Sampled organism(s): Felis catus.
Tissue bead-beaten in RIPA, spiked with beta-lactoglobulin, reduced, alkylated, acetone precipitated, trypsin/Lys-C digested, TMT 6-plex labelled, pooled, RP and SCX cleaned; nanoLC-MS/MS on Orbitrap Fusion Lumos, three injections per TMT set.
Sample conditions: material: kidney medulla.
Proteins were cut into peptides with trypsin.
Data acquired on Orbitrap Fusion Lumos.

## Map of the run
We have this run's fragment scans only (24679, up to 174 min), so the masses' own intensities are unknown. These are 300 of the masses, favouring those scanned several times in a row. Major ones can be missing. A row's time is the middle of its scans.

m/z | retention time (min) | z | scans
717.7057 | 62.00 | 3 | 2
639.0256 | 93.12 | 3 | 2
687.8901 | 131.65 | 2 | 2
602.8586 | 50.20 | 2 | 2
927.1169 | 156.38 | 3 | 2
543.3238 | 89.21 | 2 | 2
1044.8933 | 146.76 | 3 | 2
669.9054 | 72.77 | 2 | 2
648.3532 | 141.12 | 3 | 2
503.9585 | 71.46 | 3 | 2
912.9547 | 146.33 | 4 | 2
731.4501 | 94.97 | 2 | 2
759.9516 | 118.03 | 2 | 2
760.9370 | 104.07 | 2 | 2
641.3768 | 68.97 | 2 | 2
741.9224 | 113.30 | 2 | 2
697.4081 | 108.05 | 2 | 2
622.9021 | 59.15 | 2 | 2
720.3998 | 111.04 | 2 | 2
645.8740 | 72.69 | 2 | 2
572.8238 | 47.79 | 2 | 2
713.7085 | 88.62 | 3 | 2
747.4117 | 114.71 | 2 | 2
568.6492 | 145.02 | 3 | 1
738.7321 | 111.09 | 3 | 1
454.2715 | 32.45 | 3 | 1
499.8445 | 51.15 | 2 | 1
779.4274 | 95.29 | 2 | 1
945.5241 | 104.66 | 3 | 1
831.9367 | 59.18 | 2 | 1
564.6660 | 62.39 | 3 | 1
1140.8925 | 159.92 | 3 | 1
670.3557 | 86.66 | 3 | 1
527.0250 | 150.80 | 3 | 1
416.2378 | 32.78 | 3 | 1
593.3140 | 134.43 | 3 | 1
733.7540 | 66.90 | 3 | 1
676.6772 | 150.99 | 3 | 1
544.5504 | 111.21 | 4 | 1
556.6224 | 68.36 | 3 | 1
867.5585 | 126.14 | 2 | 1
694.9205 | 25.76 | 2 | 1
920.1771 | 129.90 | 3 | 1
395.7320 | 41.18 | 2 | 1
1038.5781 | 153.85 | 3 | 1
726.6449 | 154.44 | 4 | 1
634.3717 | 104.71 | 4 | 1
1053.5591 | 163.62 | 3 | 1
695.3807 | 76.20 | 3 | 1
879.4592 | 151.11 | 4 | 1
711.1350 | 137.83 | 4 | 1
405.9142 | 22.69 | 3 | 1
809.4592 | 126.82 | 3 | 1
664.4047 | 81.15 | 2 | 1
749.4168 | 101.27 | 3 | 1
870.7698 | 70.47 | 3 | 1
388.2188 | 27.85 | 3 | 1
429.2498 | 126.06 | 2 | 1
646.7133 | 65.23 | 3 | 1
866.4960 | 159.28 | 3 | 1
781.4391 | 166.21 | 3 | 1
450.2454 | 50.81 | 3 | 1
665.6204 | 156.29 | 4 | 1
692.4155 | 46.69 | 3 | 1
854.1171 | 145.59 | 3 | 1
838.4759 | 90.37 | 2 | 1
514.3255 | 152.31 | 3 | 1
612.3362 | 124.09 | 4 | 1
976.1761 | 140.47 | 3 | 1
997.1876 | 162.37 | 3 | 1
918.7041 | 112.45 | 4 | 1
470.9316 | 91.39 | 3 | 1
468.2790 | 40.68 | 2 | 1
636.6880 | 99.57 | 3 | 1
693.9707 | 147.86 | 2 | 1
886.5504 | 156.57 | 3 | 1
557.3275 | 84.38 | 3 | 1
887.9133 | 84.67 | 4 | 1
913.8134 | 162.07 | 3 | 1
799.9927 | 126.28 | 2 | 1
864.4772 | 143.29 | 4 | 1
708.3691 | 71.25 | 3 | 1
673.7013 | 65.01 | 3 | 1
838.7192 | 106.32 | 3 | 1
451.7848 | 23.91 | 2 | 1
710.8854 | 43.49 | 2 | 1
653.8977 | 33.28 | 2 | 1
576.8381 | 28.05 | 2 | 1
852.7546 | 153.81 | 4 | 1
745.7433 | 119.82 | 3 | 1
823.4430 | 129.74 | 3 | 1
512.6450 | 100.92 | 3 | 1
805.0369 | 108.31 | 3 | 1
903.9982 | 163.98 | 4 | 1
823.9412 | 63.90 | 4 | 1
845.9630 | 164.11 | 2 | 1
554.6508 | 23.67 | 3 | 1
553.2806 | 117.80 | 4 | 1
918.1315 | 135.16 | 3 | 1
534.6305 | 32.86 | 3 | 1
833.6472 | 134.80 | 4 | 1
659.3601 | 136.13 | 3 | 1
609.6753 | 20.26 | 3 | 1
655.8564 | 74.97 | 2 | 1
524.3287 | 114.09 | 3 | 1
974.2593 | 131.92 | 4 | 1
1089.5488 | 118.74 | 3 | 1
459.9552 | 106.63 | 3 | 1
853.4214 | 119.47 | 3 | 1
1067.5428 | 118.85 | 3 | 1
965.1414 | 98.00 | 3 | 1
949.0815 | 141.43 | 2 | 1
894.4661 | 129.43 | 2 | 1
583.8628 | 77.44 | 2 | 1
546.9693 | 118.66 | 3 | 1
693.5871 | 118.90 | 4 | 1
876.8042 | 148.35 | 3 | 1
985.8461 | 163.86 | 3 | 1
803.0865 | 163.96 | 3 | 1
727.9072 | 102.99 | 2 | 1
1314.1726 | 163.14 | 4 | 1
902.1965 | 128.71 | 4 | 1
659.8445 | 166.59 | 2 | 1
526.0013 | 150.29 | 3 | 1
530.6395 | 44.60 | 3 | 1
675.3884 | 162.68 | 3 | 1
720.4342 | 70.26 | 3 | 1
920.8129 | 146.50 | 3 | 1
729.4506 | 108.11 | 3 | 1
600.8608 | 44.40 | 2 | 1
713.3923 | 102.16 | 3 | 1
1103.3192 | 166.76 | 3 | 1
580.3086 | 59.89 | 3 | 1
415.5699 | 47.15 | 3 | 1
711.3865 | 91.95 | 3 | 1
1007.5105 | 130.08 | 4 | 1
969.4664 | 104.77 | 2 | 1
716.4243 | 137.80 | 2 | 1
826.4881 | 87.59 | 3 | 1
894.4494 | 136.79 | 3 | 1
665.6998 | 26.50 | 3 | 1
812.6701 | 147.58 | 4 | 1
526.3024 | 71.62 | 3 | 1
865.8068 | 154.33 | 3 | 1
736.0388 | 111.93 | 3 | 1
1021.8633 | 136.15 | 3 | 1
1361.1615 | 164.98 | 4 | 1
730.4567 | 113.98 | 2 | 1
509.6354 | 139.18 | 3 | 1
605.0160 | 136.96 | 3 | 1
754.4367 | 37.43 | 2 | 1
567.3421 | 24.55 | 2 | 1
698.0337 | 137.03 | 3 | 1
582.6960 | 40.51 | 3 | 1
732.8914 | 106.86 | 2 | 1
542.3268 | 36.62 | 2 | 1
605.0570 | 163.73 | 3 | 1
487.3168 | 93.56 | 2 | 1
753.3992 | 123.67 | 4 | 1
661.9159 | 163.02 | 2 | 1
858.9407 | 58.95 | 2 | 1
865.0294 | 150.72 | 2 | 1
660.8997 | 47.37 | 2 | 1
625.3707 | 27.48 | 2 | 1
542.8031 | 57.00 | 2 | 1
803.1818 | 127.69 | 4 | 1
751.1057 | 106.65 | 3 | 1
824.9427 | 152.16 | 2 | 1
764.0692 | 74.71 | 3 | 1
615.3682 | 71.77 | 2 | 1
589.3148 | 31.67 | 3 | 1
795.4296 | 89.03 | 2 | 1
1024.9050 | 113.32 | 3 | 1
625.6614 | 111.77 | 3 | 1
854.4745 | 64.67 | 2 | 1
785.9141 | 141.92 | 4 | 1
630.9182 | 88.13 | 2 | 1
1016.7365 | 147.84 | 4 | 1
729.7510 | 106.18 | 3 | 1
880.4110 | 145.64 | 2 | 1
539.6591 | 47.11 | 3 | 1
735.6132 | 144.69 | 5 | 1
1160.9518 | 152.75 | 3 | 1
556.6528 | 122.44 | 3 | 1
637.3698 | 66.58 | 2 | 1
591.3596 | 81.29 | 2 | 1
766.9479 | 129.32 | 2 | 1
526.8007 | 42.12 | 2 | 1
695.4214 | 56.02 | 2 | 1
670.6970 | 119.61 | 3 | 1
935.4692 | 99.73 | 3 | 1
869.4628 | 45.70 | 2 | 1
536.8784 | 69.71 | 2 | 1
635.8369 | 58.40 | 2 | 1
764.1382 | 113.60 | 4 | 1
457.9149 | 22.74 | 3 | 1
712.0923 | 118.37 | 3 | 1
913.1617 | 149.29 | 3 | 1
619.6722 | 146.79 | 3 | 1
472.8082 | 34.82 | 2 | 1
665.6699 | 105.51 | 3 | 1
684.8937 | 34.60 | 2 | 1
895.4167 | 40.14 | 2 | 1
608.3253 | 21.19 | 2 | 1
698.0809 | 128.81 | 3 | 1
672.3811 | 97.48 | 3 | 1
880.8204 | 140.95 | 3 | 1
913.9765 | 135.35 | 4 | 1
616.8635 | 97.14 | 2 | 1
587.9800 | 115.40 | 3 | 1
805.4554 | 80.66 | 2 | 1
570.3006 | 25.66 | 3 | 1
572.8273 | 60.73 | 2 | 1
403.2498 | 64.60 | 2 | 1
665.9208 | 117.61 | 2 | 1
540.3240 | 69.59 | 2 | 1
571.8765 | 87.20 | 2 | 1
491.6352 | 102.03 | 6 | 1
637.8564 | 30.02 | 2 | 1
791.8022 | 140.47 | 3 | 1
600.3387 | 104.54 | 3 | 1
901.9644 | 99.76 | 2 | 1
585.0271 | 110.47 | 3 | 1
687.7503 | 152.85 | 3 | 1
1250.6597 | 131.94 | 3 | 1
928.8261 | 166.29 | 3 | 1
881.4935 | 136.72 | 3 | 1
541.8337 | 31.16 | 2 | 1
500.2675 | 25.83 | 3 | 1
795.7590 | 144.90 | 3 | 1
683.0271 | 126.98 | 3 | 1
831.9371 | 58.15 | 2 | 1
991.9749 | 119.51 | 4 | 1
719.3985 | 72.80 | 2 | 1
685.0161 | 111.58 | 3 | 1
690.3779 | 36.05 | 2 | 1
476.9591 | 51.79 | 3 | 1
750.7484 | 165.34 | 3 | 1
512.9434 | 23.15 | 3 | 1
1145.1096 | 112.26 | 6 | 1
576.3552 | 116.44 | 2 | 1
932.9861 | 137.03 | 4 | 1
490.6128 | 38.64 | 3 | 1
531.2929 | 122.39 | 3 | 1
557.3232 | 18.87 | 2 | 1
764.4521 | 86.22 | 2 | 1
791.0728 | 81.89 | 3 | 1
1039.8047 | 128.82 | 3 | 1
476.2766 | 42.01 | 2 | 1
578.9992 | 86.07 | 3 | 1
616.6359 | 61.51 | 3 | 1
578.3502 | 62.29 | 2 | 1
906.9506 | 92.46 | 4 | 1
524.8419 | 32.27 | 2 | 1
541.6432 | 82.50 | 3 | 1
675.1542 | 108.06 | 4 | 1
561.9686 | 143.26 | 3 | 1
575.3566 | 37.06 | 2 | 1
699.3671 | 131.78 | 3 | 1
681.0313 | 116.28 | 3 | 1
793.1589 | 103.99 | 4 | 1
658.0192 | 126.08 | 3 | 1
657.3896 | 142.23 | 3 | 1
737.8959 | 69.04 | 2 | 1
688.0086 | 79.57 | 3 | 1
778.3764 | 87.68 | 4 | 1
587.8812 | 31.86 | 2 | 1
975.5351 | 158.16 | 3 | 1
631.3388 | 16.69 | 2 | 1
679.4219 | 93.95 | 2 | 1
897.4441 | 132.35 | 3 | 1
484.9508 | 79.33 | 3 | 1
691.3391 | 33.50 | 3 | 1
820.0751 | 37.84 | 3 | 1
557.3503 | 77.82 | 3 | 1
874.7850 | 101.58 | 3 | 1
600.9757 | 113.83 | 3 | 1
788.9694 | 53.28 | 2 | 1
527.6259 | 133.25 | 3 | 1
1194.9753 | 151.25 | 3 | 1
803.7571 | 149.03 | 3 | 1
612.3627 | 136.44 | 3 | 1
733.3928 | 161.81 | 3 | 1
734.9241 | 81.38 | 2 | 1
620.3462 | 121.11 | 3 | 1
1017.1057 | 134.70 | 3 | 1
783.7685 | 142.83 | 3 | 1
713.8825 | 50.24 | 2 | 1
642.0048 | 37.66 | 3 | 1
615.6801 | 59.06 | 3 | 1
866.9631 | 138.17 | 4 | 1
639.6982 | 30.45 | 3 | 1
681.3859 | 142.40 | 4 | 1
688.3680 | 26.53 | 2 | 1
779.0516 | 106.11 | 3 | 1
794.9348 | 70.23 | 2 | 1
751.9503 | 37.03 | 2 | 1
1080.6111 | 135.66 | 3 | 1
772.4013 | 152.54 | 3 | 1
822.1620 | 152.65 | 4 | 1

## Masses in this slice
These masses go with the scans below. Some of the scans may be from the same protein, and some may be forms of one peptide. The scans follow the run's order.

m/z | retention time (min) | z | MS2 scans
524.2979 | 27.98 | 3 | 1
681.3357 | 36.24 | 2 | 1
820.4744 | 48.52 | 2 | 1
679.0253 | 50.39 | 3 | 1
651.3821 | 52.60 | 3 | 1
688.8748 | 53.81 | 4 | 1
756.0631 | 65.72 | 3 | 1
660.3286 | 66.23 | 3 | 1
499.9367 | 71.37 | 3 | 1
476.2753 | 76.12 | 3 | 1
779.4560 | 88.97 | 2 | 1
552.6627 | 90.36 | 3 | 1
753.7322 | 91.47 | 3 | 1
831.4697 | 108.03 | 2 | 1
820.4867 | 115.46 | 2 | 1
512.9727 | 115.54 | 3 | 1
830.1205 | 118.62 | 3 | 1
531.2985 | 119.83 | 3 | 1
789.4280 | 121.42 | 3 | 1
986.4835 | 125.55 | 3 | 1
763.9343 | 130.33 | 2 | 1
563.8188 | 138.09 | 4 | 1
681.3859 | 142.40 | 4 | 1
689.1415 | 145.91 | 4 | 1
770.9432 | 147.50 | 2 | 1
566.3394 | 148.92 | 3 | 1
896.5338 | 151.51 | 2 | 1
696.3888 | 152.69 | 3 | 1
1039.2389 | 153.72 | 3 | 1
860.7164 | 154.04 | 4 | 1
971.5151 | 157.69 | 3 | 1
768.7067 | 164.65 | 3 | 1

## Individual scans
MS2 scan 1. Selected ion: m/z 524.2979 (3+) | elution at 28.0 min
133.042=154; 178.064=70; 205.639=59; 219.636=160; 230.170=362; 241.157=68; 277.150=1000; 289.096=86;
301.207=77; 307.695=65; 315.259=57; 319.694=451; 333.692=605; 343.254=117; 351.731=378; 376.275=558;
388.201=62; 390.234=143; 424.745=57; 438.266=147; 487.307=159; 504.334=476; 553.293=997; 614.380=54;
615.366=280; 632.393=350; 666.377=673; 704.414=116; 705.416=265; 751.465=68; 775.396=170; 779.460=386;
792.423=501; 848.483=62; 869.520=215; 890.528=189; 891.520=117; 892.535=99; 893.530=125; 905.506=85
Best candidate: [TMT6plex]-AHDLLC[Carbamidomethyl]QQK[TMT6plex] [99%]
Interpreted peaks:
imm. C(cam): 133.042
b2++: 219.636
whole tag: 230.170
b3++: 277.150
internal C[Carbamidomethyl]Q: 289.096
b1: 301.207
b4++: 333.692
y1: 376.275
y4-NH3++: 388.201
b5++: 390.234
b2: 438.266
y2-NH3: 487.307
y2: 504.334
b3: 553.293
y3-H2O: 614.380
y3-NH3: 615.366
y3: 632.393
b4: 666.377
a5: 751.465
y4-NH3: 775.396
b5: 779.460
y4: 792.423
y5: 905.506

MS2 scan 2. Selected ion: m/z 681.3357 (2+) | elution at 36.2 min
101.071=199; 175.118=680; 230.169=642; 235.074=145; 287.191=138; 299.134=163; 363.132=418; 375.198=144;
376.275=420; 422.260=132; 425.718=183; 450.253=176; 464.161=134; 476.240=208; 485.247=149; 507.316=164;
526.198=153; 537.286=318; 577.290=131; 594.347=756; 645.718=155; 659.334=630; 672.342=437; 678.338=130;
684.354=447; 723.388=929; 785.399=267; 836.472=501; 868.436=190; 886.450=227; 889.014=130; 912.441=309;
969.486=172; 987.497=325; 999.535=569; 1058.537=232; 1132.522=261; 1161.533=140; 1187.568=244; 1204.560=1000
Best candidate: M[Oxidation]SQYLESMK[TMT6plex] [99%]
Interpreted peaks:
imm. Q: 101.071
whole tag: 230.169
b2: 235.074
b3-CH4SO: 299.134
b3: 363.132
y1: 376.275
y2: 507.316
b4: 526.198
y3: 594.347
y4: 723.388
y5: 836.472
y6: 999.535

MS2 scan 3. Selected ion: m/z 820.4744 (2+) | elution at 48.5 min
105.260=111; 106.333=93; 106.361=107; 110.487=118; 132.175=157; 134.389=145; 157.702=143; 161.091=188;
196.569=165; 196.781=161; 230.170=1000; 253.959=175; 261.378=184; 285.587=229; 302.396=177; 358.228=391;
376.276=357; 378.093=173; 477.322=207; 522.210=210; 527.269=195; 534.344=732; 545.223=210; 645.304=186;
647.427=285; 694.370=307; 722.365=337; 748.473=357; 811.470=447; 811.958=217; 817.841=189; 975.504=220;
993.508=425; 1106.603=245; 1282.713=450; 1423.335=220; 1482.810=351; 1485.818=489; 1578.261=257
Best candidate: [TMT6plex]-QSGGYVATIGTK[TMT6plex] [99%]
Interpreted peaks:
whole tag: 230.170
b1: 358.228
y1: 376.276
y2: 477.322
y3: 534.344
y4: 647.427
a5: 694.370
b5: 722.365
y5: 748.473
prec-H2O++: 811.470
prec-NH3++: 811.958
b8-H2O: 975.504
b9: 1106.603
y11: 1282.713

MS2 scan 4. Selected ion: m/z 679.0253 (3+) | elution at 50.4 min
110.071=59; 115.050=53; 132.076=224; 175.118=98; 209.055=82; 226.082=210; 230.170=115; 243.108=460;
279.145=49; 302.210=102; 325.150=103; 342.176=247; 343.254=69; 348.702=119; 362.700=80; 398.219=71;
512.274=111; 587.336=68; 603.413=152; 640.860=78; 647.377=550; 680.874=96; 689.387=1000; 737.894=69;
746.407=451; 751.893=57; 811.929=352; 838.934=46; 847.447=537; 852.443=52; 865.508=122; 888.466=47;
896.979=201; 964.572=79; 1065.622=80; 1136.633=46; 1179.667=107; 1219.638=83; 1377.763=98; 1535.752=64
Best candidate: NQVAMNPTNTVFDAK[TMT6plex]R [99%]
Interpreted peaks:
y1: 175.118
b2-NH3: 226.082
whole tag: 230.170
b2: 243.108
y3++: 302.210
b3-NH3: 325.150
b3: 342.176
y3: 603.413
y9++: 640.860
y10-NH3++: 680.874
y10++: 689.387
y11-NH3++: 737.894
y11++: 746.407
y12++: 811.929
y13-NH3++: 838.934
y13++: 847.447
y5: 865.508
y14-NH3++: 888.466
y14++: 896.979
y6: 964.572
y7: 1065.622
y8: 1179.667
y10: 1377.763

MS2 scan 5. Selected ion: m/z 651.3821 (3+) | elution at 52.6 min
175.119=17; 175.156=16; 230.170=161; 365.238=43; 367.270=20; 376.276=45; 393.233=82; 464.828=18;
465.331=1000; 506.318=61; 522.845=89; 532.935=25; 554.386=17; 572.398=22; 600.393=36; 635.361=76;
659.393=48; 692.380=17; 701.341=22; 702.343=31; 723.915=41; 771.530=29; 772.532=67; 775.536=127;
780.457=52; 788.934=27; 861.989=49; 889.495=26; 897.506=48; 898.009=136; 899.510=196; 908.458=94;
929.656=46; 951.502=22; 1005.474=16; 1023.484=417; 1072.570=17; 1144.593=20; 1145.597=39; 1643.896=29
Best candidate: [TMT6plex]-YLEGTDDPVK[TMT6plex]K[TMT6plex] [99%]
Interpreted peaks:
whole tag: 230.170
a1: 365.238
y2++: 367.270
y1: 376.276
b1: 393.233
y4++: 465.331
b2: 506.318
y5++: 522.845
internal PVK[TMT6plex]: 554.386
b3: 635.361
y8++: 659.393
b4: 692.380
y9++: 723.915
y10++: 780.457
b10++: 788.934
b6: 908.458
y4: 929.656
b7-H2O: 1005.474
b7: 1023.484

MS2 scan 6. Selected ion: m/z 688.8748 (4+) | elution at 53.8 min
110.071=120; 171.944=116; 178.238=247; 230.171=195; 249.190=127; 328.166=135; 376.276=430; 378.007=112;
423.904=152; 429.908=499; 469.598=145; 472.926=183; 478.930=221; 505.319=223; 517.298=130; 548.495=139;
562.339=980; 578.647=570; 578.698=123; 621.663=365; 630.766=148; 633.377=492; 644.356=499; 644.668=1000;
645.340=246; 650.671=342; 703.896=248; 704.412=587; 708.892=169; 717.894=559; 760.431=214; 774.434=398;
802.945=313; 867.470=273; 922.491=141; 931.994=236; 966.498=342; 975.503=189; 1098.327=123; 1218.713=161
Best candidate: [TMT6plex]-EK[TMT6plex]YPSHSFIGEESVAAGEK[TMT6plex] [99%]
Interpreted peaks:
imm. H: 110.071
whole tag: 230.171
y1: 376.276
b7+++: 429.908
b8+++: 478.930
y2: 505.319
y3: 562.339
b11+++: 578.647
b12+++: 621.663
y4: 633.377
b7++: 644.356
b13+++: 650.671
y5: 704.412
b8-H2O++: 708.892
b8++: 717.894
b9++: 774.434
b10++: 802.945
b11++: 867.470
b12++: 931.994
b13-H2O++: 966.498
b13++: 975.503

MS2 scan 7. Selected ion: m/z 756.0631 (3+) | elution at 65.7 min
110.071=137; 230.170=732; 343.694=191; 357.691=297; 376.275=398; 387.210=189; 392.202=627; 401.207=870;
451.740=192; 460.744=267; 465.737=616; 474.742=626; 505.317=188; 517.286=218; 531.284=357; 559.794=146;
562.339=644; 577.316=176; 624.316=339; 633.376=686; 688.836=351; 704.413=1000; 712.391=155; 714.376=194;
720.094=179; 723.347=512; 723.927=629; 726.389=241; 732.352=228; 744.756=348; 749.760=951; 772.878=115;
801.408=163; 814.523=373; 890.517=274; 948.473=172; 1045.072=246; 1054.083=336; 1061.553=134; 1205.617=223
Against scan 6, the neutral mass is about 486.30 Da lighter. Shared peaks include scan 6's y1, y2, y3, y4 and y5. Shifted by that mass, divided by the ion's charge: that scan's b7++ to 401.207 (b5++ here), b8++ to 474.742 (b6++ here), b9++ to 531.284 (b7++ here), b10++ to 559.794 (b8++ here), b11++ to 624.316 (b9++ here).
Best candidate: [TMT6plex]-YPSHSFIGEESVAAGEK[TMT6plex] [99%]
Interpreted peaks:
imm. H: 110.071
whole tag: 230.170
b4++: 357.691
y1: 376.275
b5-H2O++: 392.202
b5++: 401.207
b6-H2O++: 465.737
b6++: 474.742
y2: 505.317
b7++: 531.284
b8++: 559.794
y3: 562.339
b3: 577.316
b9++: 624.316
y4: 633.376
b10++: 688.836
y5: 704.413
b4: 714.376
b11-H2O++: 723.347
b11++: 732.352
b12-H2O++: 772.878
b5: 801.408
y7: 890.517
b6: 948.473
b7: 1061.553
y10: 1205.617

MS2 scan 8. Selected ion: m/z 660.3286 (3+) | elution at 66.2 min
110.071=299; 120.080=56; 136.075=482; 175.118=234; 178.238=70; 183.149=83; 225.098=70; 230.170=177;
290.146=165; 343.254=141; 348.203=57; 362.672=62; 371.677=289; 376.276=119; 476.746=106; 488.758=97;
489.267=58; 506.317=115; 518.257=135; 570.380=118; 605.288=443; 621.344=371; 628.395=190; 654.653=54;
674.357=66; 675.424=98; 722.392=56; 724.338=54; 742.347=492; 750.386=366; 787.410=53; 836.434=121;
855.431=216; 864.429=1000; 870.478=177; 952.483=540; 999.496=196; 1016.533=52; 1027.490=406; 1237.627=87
Best candidate: [TMT6plex]-LYDENYPIHSVEDR [99%]
Interpreted peaks:
imm. H: 110.071
imm. Y: 136.075
y1: 175.118
internal HS: 225.098
whole tag: 230.170
y2: 290.146
b1: 343.254
internal PIH: 348.203
y6-H2O++: 362.672
y6++: 371.677
y8++: 476.746
b2: 506.317
y4: 518.257
y5: 605.288
b3: 621.344
prec-NH3+++: 654.653
a4: 722.392
y6-H2O: 724.338
y6: 742.347
b4: 750.386
a5: 836.434
y7: 855.431
b5: 864.429
y8: 952.483
a6: 999.496
b6: 1027.490
b8: 1237.627

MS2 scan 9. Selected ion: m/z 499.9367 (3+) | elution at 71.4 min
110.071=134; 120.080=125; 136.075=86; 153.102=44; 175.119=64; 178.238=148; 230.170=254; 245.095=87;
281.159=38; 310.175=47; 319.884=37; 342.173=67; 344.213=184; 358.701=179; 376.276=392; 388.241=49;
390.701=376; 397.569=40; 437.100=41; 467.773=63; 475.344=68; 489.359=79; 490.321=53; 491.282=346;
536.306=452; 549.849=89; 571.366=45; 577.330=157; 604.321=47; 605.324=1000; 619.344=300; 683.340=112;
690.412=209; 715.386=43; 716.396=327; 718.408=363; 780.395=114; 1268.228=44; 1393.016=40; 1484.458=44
Best candidate: [TMT6plex]-NFNLPM[Oxidation]C[Carbamidomethyl]K[TMT6plex] [99%]
Interpreted peaks:
imm. F: 120.080
whole tag: 230.170
internal PM[Oxidation]: 245.095
y3-CH4SO++: 310.175
y3++: 342.173
b1: 344.213
y4-CH4SO++: 358.701
y1: 376.276
y4++: 390.701
b2: 491.282
y2: 536.306
a3: 577.330
b3: 605.324
y3-CH4SO: 619.344
y3: 683.340
a4: 690.412
y4-CH4SO: 716.396
b4: 718.408
y4: 780.395

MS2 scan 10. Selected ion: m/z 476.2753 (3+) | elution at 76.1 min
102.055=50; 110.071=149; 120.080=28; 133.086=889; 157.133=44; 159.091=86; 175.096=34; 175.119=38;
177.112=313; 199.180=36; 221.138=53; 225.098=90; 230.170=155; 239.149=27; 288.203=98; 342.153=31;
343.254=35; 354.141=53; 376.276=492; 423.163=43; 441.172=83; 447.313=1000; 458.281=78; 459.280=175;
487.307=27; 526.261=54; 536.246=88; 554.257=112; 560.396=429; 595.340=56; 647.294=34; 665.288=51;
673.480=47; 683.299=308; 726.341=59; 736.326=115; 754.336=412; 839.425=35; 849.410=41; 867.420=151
Best candidate: HSESLEALLAK[TMT6plex] [99%]
Interpreted peaks:
imm. E: 102.055
imm. H: 110.071
b2: 225.098
whole tag: 230.170
b6++: 342.153
b3: 354.141
y1: 376.276
b4-H2O: 423.163
b4: 441.172
y2: 447.313
a5: 526.261
b5-H2O: 536.246
b5: 554.257
y3: 560.396
b6-H2O: 665.288
y4: 673.480
b6: 683.299
a7: 726.341
b7-H2O: 736.326
b7: 754.336
a8: 839.425
b8-H2O: 849.410
b8: 867.420

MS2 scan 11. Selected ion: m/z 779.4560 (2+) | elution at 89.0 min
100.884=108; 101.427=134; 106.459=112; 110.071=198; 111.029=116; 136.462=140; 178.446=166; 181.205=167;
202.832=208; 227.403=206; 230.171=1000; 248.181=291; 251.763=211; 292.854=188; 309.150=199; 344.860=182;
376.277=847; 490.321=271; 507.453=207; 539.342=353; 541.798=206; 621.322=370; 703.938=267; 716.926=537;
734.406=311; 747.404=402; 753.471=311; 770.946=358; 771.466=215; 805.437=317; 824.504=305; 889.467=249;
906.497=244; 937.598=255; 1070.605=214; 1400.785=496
Best candidate: [TMT6plex]-NNYIATIYK[TMT6plex] [99%]
Interpreted peaks:
whole tag: 230.171
y1: 376.277
y2: 539.342
b3: 621.322
b4: 734.406
y4: 753.471
prec-NH3++: 770.946
b5: 805.437
y5: 824.504
b6-NH3: 889.467
b6: 906.497
y6: 937.598

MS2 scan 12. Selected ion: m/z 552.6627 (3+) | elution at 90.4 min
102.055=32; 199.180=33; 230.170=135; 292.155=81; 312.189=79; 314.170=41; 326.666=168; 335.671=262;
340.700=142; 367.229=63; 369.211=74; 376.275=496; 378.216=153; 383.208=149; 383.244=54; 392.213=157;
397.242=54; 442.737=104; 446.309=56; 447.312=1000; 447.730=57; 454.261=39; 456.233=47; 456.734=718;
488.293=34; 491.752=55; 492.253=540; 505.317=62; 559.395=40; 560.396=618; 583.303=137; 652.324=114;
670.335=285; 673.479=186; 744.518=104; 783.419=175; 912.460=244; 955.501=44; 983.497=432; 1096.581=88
Compared with scan 10, this peptide measures about 229.16 Da heavier. The peaks in common include scan 10's y1, y2, y3 and y4. Shifted by that mass: that scan's b2 to 454.261, b3 to 583.303, b4 to 670.335, b5 to 783.419, b6 to 912.460.
Best candidate: [TMT6plex]-HSESLEALLAK[TMT6plex] [99%]
Interpreted peaks:
imm. E: 102.055
whole tag: 230.170
b3++: 292.155
internal LEA: 314.170
b4-H2O++: 326.666
b4++: 335.671
b1: 367.229
y1: 376.275
b5-H2O++: 383.208
b5++: 392.213
y2: 447.312
b6-H2O++: 447.730
b2: 454.261
b6++: 456.734
b7++: 492.253
y3: 560.396
b3: 583.303
b4-H2O: 652.324
b4: 670.335
y4: 673.479
y5: 744.518
b5: 783.419
b6: 912.460
a7: 955.501
b7: 983.497
b8: 1096.581

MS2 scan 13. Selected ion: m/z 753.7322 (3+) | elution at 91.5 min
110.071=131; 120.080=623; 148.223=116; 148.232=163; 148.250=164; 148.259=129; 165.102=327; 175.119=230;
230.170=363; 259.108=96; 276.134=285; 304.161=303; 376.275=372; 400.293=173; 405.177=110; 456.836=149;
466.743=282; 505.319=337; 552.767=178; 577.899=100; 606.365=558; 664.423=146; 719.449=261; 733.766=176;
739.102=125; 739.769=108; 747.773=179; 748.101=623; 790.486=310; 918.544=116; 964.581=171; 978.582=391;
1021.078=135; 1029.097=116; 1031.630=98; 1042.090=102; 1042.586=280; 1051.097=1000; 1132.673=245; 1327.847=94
Best candidate: FQEAANSEHLTLQALTEK[TMT6plex] [99%]
Interpreted peaks:
imm. H: 110.071
imm. F: 120.080
whole tag: 230.170
b2-NH3: 259.108
b2: 276.134
y1: 376.275
b3: 405.177
y2: 505.319
y3: 606.365
y4: 719.449
y5: 790.486
y6: 918.544
y7: 1031.630
y8: 1132.673

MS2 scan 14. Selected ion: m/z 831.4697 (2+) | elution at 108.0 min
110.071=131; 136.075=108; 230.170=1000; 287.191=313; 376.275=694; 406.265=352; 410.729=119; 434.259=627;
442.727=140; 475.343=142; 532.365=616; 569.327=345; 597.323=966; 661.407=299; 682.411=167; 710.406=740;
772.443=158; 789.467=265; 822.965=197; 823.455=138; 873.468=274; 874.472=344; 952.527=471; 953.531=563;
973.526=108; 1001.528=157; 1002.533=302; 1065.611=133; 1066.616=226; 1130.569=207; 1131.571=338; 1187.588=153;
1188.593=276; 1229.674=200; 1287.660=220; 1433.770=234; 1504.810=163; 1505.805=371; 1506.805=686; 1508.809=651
Best candidate: [TMT6plex]-GFYIYQEGVK[TMT6plex] [99%]
Interpreted peaks:
imm. Y: 136.075
whole tag: 230.170
b1: 287.191
y1: 376.275
a2: 406.265
b2: 434.259
y2: 475.343
y3: 532.365
a3: 569.327
b3: 597.323
y4: 661.407
a4: 682.411
b4: 710.406
y5-NH3: 772.443
y5: 789.467
b5: 873.468
y6: 952.527
y6 M+1: 953.531
a6: 973.526
b6: 1001.528
y7: 1065.611
b7: 1130.569
b8: 1187.588

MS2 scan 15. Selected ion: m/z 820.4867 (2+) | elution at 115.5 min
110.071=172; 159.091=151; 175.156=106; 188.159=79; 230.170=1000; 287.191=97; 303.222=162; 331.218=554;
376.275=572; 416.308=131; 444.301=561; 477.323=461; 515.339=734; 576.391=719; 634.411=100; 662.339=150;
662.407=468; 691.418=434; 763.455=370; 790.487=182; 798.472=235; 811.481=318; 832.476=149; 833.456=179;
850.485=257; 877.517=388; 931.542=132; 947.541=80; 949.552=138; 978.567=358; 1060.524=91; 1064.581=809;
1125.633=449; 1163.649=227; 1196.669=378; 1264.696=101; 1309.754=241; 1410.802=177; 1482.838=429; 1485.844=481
Best candidate: [TMT6plex]-TLAFTSVDVTK[TMT6plex] [99%]
Interpreted peaks:
whole tag: 230.170
a1: 303.222
b1: 331.218
y1: 376.275
a2: 416.308
b2: 444.301
y2: 477.323
b3: 515.339
y3: 576.391
a4: 634.411
b4: 662.407
y4: 691.418
b5: 763.455
y5: 790.487
prec-H2O++: 811.481
b6-H2O: 832.476
b6: 850.485
y6: 877.517
b7-H2O: 931.542
b7: 949.552
y7: 978.567
b8: 1064.581
y8: 1125.633
b9: 1163.649
y9: 1196.669
b10: 1264.696
y10: 1309.754

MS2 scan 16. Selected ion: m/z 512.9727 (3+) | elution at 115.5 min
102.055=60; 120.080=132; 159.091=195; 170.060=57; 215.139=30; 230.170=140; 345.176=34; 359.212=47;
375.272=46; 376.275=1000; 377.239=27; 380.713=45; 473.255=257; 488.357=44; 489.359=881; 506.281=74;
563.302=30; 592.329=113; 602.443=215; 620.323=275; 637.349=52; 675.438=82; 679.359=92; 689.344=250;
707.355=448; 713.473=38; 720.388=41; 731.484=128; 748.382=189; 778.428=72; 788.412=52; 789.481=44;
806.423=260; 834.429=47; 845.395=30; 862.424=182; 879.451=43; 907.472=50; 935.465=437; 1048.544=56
Best candidate: [TMT6plex]-FEGGSVELLK[TMT6plex] [99%]
Interpreted peaks:
imm. E: 102.055
imm. F: 120.080
whole tag: 230.170
y1: 376.275
b1: 377.239
y2: 489.359
b2: 506.281
b3: 563.302
a4: 592.329
y3: 602.443
b4: 620.323
a5: 679.359
b5-H2O: 689.344
b5: 707.355
y4-H2O: 713.473
y4: 731.484
a6: 778.428
b6-H2O: 788.412
b6: 806.423
a7: 907.472
b7: 935.465
b8: 1048.544

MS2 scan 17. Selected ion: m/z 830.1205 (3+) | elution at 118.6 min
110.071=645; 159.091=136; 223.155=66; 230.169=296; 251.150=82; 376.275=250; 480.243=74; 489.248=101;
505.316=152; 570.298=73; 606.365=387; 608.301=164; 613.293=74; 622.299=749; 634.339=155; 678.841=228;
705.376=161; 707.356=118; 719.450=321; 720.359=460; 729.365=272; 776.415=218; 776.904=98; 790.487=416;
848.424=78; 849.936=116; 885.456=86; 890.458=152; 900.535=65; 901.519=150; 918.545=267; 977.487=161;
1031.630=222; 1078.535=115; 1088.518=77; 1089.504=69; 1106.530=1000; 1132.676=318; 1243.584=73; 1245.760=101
Relative to scan 13, the neutral mass is about 229.16 Da heavier. Shared peaks include scan 13's y1, y2, y3, y4, y5, y6, y7 and y8. Shifted by that mass: that scan's b3 to 634.339.
Best candidate: [TMT6plex]-FQEAANSEHLTLQALTEK[TMT6plex] [99%]
Interpreted peaks:
imm. H: 110.071
internal HL-CO: 223.155
whole tag: 230.169
internal HL: 251.150
y1: 376.275
y2: 505.316
y3: 606.365
b9-H2O++: 613.293
b9++: 622.299
b3: 634.339
b10++: 678.841
b4: 705.376
y4: 719.450
b11-H2O++: 720.359
b11++: 729.365
b5: 776.415
b12-H2O++: 776.904
y5: 790.487
b13++: 849.936
b14++: 885.456
b6: 890.458
y6-H2O: 900.535
y6-NH3: 901.519
y6: 918.545
b7: 977.487
y7: 1031.630
a8: 1078.535
b8-H2O: 1088.518
b8-NH3: 1089.504
b8: 1106.530
y8: 1132.676
b9: 1243.584
y9: 1245.760

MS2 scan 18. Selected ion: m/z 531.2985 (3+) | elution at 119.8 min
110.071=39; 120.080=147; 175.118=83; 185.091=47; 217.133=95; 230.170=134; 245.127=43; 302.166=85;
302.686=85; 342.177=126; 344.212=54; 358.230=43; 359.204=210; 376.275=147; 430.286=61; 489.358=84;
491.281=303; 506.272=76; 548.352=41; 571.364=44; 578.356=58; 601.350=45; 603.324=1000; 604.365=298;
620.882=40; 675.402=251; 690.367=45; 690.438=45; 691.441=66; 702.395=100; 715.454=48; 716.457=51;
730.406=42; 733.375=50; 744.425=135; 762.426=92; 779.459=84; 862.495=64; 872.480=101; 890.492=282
Best candidate: [TMT6plex]-NFLASQVPFPSR [99%]
Interpreted peaks:
imm. F: 120.080
y1: 175.118
internal PS: 185.091
whole tag: 230.170
y2-NH3: 245.127
y5++: 302.166
y3-NH3: 342.177
b1: 344.212
y3: 359.204
b2: 491.281
y4: 506.272
y5: 603.324
b3: 604.365
b4: 675.402
y6: 702.395
b5-H2O: 744.425
b5: 762.426
a6: 862.495
b6-H2O: 872.480
b6: 890.492

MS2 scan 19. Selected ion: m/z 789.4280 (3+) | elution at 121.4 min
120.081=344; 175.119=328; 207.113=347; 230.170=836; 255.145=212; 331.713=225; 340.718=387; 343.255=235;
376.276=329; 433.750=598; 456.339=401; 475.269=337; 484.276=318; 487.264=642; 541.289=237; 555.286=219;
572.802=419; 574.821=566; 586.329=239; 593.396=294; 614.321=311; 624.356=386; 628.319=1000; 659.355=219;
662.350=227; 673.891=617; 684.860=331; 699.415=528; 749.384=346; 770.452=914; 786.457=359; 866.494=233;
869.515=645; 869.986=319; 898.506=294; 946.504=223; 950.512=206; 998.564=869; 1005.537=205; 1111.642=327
Best candidate: [TMT6plex]-LLHSADTC[Carbamidomethyl]QLEVALVGASPR [99%]
Interpreted peaks:
y1: 175.119
y4-NH3++: 207.113
whole tag: 230.170
y2-NH3: 255.145
b4-H2O++: 331.713
b4++: 340.718
b1: 343.255
b6++: 433.750
b2: 456.339
b7-H2O++: 475.269
b7++: 484.276
y5: 487.264
b8-H2O++: 555.286
y6: 586.329
b3: 593.396
b9++: 628.319
b10++: 684.860
y7: 699.415
b11++: 749.384
y8: 770.452
b6: 866.494
y9: 869.515
y10: 998.564
y11: 1111.642

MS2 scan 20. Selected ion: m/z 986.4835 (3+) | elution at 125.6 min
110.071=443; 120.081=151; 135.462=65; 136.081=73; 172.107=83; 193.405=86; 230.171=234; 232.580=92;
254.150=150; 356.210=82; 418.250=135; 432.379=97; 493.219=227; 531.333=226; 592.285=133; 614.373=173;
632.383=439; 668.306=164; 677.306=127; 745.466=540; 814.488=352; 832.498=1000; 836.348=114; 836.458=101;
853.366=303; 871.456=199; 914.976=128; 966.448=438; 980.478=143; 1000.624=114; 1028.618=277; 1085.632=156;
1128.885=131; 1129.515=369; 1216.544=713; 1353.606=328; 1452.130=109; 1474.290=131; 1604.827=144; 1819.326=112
Best candidate: [TMT6plex]-STLTLSPVGFENEHSYLC[Carbamidomethyl]TVTC[Carbamidomethyl]GR [99%]
Interpreted peaks:
imm. H: 110.071
imm. F: 120.081
whole tag: 230.171
internal PVG: 254.150
b2: 418.250
y4: 493.219
b3: 531.333
y5: 592.285
b4-H2O: 614.373
b4: 632.383
y11-H2O++: 668.306
y11++: 677.306
b5: 745.466
b6-H2O: 814.488
b6: 832.498
y7-NH3: 836.348
y7: 853.366
b14++: 871.456
b15++: 914.976
y8: 966.448
prec-H2O+++: 980.478
a8: 1000.624
b8: 1028.618
b9: 1085.632
y9: 1129.515
y10: 1216.544
y11: 1353.606
b13: 1604.827

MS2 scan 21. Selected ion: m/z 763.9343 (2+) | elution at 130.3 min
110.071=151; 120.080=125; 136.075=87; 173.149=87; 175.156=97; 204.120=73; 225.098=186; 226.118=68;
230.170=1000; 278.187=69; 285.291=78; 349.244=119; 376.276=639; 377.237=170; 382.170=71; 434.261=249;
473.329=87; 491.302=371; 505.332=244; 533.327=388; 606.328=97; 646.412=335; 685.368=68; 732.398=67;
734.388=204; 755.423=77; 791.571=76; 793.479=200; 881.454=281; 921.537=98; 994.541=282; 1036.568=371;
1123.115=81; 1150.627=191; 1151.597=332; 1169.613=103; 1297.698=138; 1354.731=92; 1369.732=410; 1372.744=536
Best candidate: [TMT6plex]-FGVLFQDDK[TMT6plex] [99%]
Interpreted peaks:
imm. F: 120.080
whole tag: 230.170
a1: 349.244
y1: 376.276
b1: 377.237
b2: 434.261
y2: 491.302
a3: 505.332
b3: 533.327
y3: 606.328
b4: 646.412
y4: 734.388
prec-NH3++: 755.423
b5: 793.479
y5: 881.454
b6: 921.537
y6: 994.541
b7: 1036.568
y8: 1150.627
b8: 1151.597

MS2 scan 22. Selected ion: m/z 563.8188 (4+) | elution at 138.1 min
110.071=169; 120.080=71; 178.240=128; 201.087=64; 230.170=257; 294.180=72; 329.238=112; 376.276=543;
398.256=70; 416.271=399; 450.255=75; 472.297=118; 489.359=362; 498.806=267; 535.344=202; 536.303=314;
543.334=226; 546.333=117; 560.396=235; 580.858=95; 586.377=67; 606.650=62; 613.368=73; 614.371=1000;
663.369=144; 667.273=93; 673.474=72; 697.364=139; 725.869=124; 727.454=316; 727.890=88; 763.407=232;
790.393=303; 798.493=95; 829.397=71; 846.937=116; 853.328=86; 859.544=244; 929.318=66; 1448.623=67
Best candidate: [TMT6plex]-LEAAIAEAEEHGELALK[TMT6plex] [99%]
Interpreted peaks:
imm. H: 110.071
internal EA: 201.087
whole tag: 230.170
y1: 376.276
b2: 472.297
y2: 489.359
y7++: 498.806
b3: 543.334
y3: 560.396
a4: 586.377
b4: 614.371
y10++: 663.369
b11++: 697.364
b12++: 725.869
b5: 727.454
y11++: 727.890
y12++: 763.407
b13++: 790.393
b6: 798.493
b14++: 846.937
y6: 859.544

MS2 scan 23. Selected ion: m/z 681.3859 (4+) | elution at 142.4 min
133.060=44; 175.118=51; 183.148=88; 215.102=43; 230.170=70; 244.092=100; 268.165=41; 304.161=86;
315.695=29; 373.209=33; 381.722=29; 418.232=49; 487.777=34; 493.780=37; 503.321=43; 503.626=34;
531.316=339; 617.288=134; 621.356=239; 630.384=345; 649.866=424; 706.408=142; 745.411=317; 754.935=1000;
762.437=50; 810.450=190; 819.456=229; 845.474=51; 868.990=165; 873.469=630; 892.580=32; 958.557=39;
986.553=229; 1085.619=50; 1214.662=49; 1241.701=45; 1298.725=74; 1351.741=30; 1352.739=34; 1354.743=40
Best candidate: [TMT6plex]-MGLVDQLVEPLGPGLK[TMT6plex]PSEER [99%]
Interpreted peaks:
y1: 175.118
internal VD: 215.102
whole tag: 230.170
internal DQ: 244.092
internal PLG: 268.165
y2: 304.161
b2: 418.232
y6++: 487.777
a3: 503.321
y12+++: 503.626
b3: 531.316
y5: 617.288
y9++: 621.356
b4: 630.384
y10++: 649.866
y11++: 706.408
b5: 745.411
y12++: 754.935
y13-H2O++: 810.450
y13++: 819.456
a6: 845.474
y14++: 868.990
b6: 873.469
a7: 958.557
b7: 986.553
b8: 1085.619
b9: 1214.662
y9: 1241.701
y10: 1298.725

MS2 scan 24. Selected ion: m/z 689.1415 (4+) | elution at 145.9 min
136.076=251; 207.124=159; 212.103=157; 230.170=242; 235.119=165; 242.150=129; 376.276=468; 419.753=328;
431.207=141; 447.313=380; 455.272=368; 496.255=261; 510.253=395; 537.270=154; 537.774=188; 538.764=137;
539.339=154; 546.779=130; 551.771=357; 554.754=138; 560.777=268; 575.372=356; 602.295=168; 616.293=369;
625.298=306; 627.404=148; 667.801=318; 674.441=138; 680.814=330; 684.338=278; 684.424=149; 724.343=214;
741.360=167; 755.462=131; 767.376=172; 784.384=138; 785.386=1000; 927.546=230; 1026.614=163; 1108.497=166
Best candidate: [TMT6plex]-LVGQGATAVLLDLPNSDGEVQAK[TMT6plex] [90%]
Interpreted peaks:
whole tag: 230.170
y1: 376.276
y2: 447.313
y3: 575.372
b4: 627.404
y4: 674.441
b5: 684.424
b6: 755.462
b8: 927.546
b9: 1026.614

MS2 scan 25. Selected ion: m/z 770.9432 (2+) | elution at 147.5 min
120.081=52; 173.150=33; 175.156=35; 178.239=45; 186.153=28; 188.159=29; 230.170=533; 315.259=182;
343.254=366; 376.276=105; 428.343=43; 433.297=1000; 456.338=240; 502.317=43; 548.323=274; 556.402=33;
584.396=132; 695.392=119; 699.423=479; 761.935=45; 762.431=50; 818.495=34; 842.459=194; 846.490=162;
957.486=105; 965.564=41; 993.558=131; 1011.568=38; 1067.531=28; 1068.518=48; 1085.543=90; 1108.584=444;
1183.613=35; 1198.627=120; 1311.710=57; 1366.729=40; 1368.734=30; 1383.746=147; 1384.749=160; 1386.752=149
Best candidate: [TMT6plex]-LLDPPDPMGK[TMT6plex] [30%]
Interpreted peaks:
whole tag: 230.170
a1: 315.259
b1: 343.254
y1: 376.276
a2: 428.343
y2: 433.297
b2: 456.338
prec-H2O++: 761.935
prec-NH3++: 762.431
y8-H2O: 1067.531
y8-NH3: 1068.518
y8: 1085.543
b8: 1108.584
y9: 1198.627

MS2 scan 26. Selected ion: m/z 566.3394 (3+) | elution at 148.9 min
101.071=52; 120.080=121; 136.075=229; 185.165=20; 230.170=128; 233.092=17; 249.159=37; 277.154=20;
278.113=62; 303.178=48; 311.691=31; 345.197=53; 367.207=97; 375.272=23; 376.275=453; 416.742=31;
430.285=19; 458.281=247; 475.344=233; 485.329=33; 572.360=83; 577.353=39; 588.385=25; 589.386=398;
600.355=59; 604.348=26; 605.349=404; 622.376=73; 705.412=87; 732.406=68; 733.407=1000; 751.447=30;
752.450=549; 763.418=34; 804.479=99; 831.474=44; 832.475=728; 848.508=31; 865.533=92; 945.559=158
Best candidate: [TMT6plex]-DLFQVIYNVK[TMT6plex] [99%]
Interpreted peaks:
imm. Q: 101.071
imm. F: 120.080
imm. Y: 136.075
whole tag: 230.170
internal IY-CO: 249.159
internal IY: 277.154
internal YN: 278.113
b1: 345.197
y1: 376.275
a2: 430.285
b2: 458.281
y2: 475.344
y3-NH3: 572.360
a3: 577.353
y3: 589.386
b3: 605.349
a4: 705.412
b4: 733.407
y4: 752.450
a5: 804.479
b5: 832.475
y5-NH3: 848.508
y5: 865.533
b6: 945.559

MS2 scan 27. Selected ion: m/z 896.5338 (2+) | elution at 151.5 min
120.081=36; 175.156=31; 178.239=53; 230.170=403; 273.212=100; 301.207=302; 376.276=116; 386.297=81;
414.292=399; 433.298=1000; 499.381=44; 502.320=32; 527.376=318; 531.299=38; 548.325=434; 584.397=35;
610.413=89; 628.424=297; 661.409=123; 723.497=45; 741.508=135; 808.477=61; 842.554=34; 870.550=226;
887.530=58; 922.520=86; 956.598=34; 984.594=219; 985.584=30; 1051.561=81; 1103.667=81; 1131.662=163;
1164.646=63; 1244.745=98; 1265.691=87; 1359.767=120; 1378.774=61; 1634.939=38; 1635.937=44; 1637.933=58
Best candidate: [TMT6plex]-ALLTLENFIN[Deamidated]GK[TMT6plex] [99%]
Interpreted peaks:
imm. F: 120.081
whole tag: 230.170
a1: 273.212
b1: 301.207
y1: 376.276
a2: 386.297
b2: 414.292
y2: 433.298
a3: 499.381
b3: 527.376
y3-NH3: 531.299
y3: 548.325
b4-H2O: 610.413
b4: 628.424
y4: 661.409
b5-H2O: 723.497
b5: 741.508
y5: 808.477
a6: 842.554
b6: 870.550
prec-H2O++: 887.530
y6: 922.520
a7: 956.598
b7: 984.594
y7: 1051.561
a8: 1103.667
b8: 1131.662
y8: 1164.646
b9: 1244.745
y9: 1265.691
b10: 1359.767
y10: 1378.774

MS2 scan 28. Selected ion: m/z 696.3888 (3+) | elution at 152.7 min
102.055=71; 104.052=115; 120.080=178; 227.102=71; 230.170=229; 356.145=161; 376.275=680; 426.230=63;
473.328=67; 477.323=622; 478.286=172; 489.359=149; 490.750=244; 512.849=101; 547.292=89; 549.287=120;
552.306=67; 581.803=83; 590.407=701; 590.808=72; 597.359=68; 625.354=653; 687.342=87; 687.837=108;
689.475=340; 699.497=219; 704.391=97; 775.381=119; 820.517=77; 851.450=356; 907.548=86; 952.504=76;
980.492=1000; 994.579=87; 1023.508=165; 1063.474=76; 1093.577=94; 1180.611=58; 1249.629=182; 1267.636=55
Best candidate: [TMT6plex]-TFFPEEISSMVLTK[TMT6plex] [99%]
Interpreted peaks:
imm. E: 102.055
imm. M: 104.052
imm. F: 120.080
internal PE: 227.102
whole tag: 230.170
internal PEE: 356.145
y1: 376.275
y2: 477.323
b2: 478.286
y3: 590.407
a3: 597.359
b3: 625.354
y4: 689.475
b4-H2O: 704.391
y5: 820.517
b5: 851.450
y6: 907.548
b6: 980.492
y7: 994.579
b7: 1093.577
b8: 1180.611
b9-H2O: 1249.629
b9: 1267.636
Likely interfering peptide: [TMT6plex]-FGDPEC[Carbamidomethyl]QVILPLLK[TMT6plex], 3+, precursor 696.40. Ions: y2 489.359, b3 549.287, y4 699.497, b5 775.381, b7 1063.474

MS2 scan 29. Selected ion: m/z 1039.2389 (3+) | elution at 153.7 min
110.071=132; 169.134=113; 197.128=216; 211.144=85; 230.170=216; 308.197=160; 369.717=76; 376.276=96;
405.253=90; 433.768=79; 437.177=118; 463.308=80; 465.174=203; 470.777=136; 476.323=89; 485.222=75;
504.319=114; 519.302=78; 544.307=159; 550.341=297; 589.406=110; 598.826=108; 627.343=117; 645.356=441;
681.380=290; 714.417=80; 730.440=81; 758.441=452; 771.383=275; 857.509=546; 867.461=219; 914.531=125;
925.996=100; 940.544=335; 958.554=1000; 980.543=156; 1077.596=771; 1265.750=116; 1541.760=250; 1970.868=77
Best candidate: [TMT6plex]-AGWTIVTPPIPVIPDDHPLWMSSK[TMT6plex] [99%]
Interpreted peaks:
imm. H: 110.071
internal PV-CO: 169.134
internal PV: 197.128
internal PI: 211.144
whole tag: 230.170
internal PPI: 308.197
y1: 376.276
internal PPIP: 405.253
y2: 463.308
internal PDDH: 465.174
internal PPIPV: 504.319
b3: 544.307
y3: 550.341
y8-H2O++: 598.826
b4-H2O: 627.343
b4: 645.356
y4: 681.380
b5: 758.441
y11++: 771.383
b6: 857.509
y5: 867.461
y14++: 925.996
b7-H2O: 940.544
b7: 958.554
y6: 980.543
y7: 1077.596
b10: 1265.750
y11: 1541.760

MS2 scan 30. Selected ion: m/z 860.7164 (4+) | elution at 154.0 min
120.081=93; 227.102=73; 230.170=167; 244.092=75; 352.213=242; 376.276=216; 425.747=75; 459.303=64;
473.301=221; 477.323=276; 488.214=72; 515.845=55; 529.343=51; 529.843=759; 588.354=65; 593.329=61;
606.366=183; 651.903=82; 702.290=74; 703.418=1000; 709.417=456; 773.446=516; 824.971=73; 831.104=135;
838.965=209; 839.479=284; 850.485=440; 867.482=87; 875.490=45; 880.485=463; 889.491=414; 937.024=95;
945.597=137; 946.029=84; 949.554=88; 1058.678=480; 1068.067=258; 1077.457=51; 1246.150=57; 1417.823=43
Best candidate: [TMT6plex]-MK[TMT6plex]NIIPFDQMTIEDLNEVFPETK[TMT6plex] [99%]
Interpreted peaks:
imm. F: 120.081
internal PE: 227.102
whole tag: 230.170
internal DQ: 244.092
y4++: 352.213
y1: 376.276
y5++: 425.747
b4++: 473.301
y2: 477.323
internal PFDQ: 488.214
b5++: 529.843
y3-H2O: 588.354
y3: 606.366
b7++: 651.903
y4: 703.418
b8++: 709.417
b9++: 773.446
b10++: 838.965
y5: 850.485
b11-H2O++: 880.485
b11++: 889.491
b12-H2O++: 937.024
b4: 945.597
b12++: 946.029
y6: 949.554
b5: 1058.678
b14++: 1068.067
b17++: 1246.150
b8: 1417.823

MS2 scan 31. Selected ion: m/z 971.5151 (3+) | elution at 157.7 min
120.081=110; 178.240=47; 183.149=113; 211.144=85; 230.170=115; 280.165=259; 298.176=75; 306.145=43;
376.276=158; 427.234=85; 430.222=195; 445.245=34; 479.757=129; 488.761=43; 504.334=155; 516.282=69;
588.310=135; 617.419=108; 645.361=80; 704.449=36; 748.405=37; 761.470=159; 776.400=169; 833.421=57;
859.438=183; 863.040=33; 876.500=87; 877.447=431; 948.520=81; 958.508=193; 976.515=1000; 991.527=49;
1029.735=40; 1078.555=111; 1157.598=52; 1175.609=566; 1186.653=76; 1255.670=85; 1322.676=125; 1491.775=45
Best candidate: [TMT6plex]-GIGMGMTVPISFAVFPSDDGSLQK[TMT6plex] [99%]
Interpreted peaks:
imm. F: 120.081
internal PI-CO: 183.149
internal PI: 211.144
whole tag: 230.170
internal TVP-H2O: 280.165
internal TVP: 298.176
internal SFA: 306.145
y1: 376.276
internal PISF: 445.245
y2: 504.334
internal PISFA: 516.282
y9++: 588.310
y3: 617.419
b5: 645.361
y4: 704.449
a6: 748.405
y5: 761.470
b6: 776.400
b7-H2O: 859.438
y6: 876.500
b7: 877.447
a8: 948.520
b8-H2O: 958.508
b8: 976.515
y7: 991.527
y8: 1078.555
y9-H2O: 1157.598
y9: 1175.609
b10: 1186.653
b11-H2O: 1255.670
y10: 1322.676

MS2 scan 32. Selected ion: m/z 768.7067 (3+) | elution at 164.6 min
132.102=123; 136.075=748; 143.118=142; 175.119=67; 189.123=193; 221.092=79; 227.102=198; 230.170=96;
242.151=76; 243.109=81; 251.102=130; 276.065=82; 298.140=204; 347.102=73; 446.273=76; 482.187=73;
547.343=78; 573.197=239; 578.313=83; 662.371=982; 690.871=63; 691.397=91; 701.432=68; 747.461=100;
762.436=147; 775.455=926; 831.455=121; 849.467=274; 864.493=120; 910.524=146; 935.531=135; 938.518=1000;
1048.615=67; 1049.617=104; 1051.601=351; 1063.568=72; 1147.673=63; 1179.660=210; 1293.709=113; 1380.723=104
Best candidate: [TMT6plex]-GFLDLYLQNSPEAC[Carbamidomethyl]DYGL [99%]
Interpreted peaks:
y1: 132.102
imm. Y: 136.075
y2: 189.123
internal YG: 221.092
internal PE: 227.102
whole tag: 230.170
internal LQ: 242.151
internal QN: 243.109
internal C[Carbamidomethyl]D: 276.065
internal PEA: 298.140
internal AC[Carbamidomethyl]D: 347.102
b3: 547.343
internal PEAC[Carbamidomethyl]D: 573.197
b4: 662.371
a5: 747.461
b5: 775.455
a6: 910.524
b6: 938.518
b7: 1051.601
b8: 1179.660
b9: 1293.709
b10: 1380.723
Likely interfering peptide: [TMT6plex]-ANYLASPPLVIAYAIAGTIR, 3+, precursor 768.45. Ions: y1 175.119, y4 446.273, b3 578.313, b4 691.397, y7 701.432, b5 762.436, b6 849.467, y8 864.493, y9 935.531, y10 1048.615

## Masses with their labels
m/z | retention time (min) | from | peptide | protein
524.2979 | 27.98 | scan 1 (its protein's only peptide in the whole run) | [TMT6plex]-AHDLLC[Carbamidomethyl]QQK[TMT6plex] | NT5C3A (rests on one peptide)
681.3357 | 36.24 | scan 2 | M[Oxidation]SQYLESMK[TMT6plex] | CYB5R3
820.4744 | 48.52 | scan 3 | [TMT6plex]-QSGGYVATIGTK[TMT6plex] | RGN
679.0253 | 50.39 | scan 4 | NQVAMNPTNTVFDAK[TMT6plex]R | HSPA8
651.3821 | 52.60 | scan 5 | [TMT6plex]-YLEGTDDPVK[TMT6plex]K[TMT6plex] | CES-K1
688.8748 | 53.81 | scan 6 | [TMT6plex]-EK[TMT6plex]YPSHSFIGEESVAAGEK[TMT6plex] | IMPA1
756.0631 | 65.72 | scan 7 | [TMT6plex]-YPSHSFIGEESVAAGEK[TMT6plex] | IMPA1
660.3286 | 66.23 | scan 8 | [TMT6plex]-LYDENYPIHSVEDR | GATM
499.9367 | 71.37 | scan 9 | [TMT6plex]-NFNLPM[Oxidation]C[Carbamidomethyl]K[TMT6plex] | OXCT1
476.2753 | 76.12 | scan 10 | HSESLEALLAK[TMT6plex] | CKAP4
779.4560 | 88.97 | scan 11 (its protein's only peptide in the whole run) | [TMT6plex]-NNYIATIYK[TMT6plex] | PLPP1 (rests on one peptide)
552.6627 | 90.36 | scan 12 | [TMT6plex]-HSESLEALLAK[TMT6plex] | CKAP4
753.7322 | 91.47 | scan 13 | FQEAANSEHLTLQALTEK[TMT6plex] | CKAP4
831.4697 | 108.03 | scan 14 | [TMT6plex]-GFYIYQEGVK[TMT6plex] | HADHA
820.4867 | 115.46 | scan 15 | [TMT6plex]-TLAFTSVDVTK[TMT6plex] | ACOT13
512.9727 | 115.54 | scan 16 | [TMT6plex]-FEGGSVELLK[TMT6plex] | HADHA
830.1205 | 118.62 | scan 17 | [TMT6plex]-FQEAANSEHLTLQALTEK[TMT6plex] | CKAP4
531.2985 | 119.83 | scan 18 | [TMT6plex]-NFLASQVPFPSR | HSD17B10
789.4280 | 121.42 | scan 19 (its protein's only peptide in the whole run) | [TMT6plex]-LLHSADTC[Carbamidomethyl]QLEVALVGASPR | GLMP (rests on one peptide)
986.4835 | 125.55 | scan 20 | [TMT6plex]-STLTLSPVGFENEHSYLC[Carbamidomethyl]TVTC[Carbamidomethyl]GR | VCAM1
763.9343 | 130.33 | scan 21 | [TMT6plex]-FGVLFQDDK[TMT6plex] | ABRACL
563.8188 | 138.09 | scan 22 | [TMT6plex]-LEAAIAEAEEHGELALK[TMT6plex] | KRT7 (or a close relative)
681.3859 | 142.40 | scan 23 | [TMT6plex]-MGLVDQLVEPLGPGLK[TMT6plex]PSEER | HADHA
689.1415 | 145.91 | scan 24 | [TMT6plex]-LVGQGATAVLLDLPNSDGEVQAK[TMT6plex] | HSD17B10
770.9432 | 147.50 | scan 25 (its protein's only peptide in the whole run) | [TMT6plex]-LLDPPDPMGK[TMT6plex] (only a guess) | DAPK1, if the peptide is right (rests on one peptide)
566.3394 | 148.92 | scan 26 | [TMT6plex]-DLFQVIYNVK[TMT6plex] | DAB2
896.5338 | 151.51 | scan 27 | [TMT6plex]-ALLTLENFIN[Deamidated]GK[TMT6plex] | ALDH8A1
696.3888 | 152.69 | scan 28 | [TMT6plex]-TFFPEEISSMVLTK[TMT6plex] | a variant or close relative of HSPA8
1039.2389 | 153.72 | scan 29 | [TMT6plex]-AGWTIVTPPIPVIPDDHPLWMSSK[TMT6plex] | GATM
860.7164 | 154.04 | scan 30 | [TMT6plex]-MK[TMT6plex]NIIPFDQMTIEDLNEVFPETK[TMT6plex] | ATP5PD
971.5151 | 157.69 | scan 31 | [TMT6plex]-GIGMGMTVPISFAVFPSDDGSLQK[TMT6plex] | HEBP1
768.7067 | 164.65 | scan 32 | [TMT6plex]-GFLDLYLQNSPEAC[Carbamidomethyl]DYGL | GSTO1

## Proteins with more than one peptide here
- Scans 4 and 28: 2 peptides of Heat shock protein family A (Hsp70) member 8 (HSPA8, A0ABI7YYV4) or of its close relatives.
- Scans 6 and 7: 2 peptides of Inositol-1-monophosphatase (IMPA1, A0ABI7W7E2). These scans cover residues 100-118 of its 317 residues.
- Scans 8 and 29: 2 peptides of Glycine amidinotransferase (GATM, A0ABI8A4C5). These scans cover residues 254-267 and 365-388 of its 455 residues.
- Scans 10, 12, 13 and 17: 2 peptides of Cytoskeleton associated protein 4 (CKAP4, A0ABI7ZVG0). These scans cover residues 323-340 and 414-424 of its 586 residues.
- Scans 14, 16 and 23: 3 peptides of enoyl-CoA hydratase (HADHA, A0ABI7XMS2). These scans cover residues 215-235, 611-620 and 635-644 of its 791 residues.
- Scans 18 and 24: 2 peptides of Ketoreductase domain-containing protein (HSD17B10, A0ABI7W894). These scans cover residues 30-52 and 215-226 of its 261 residues.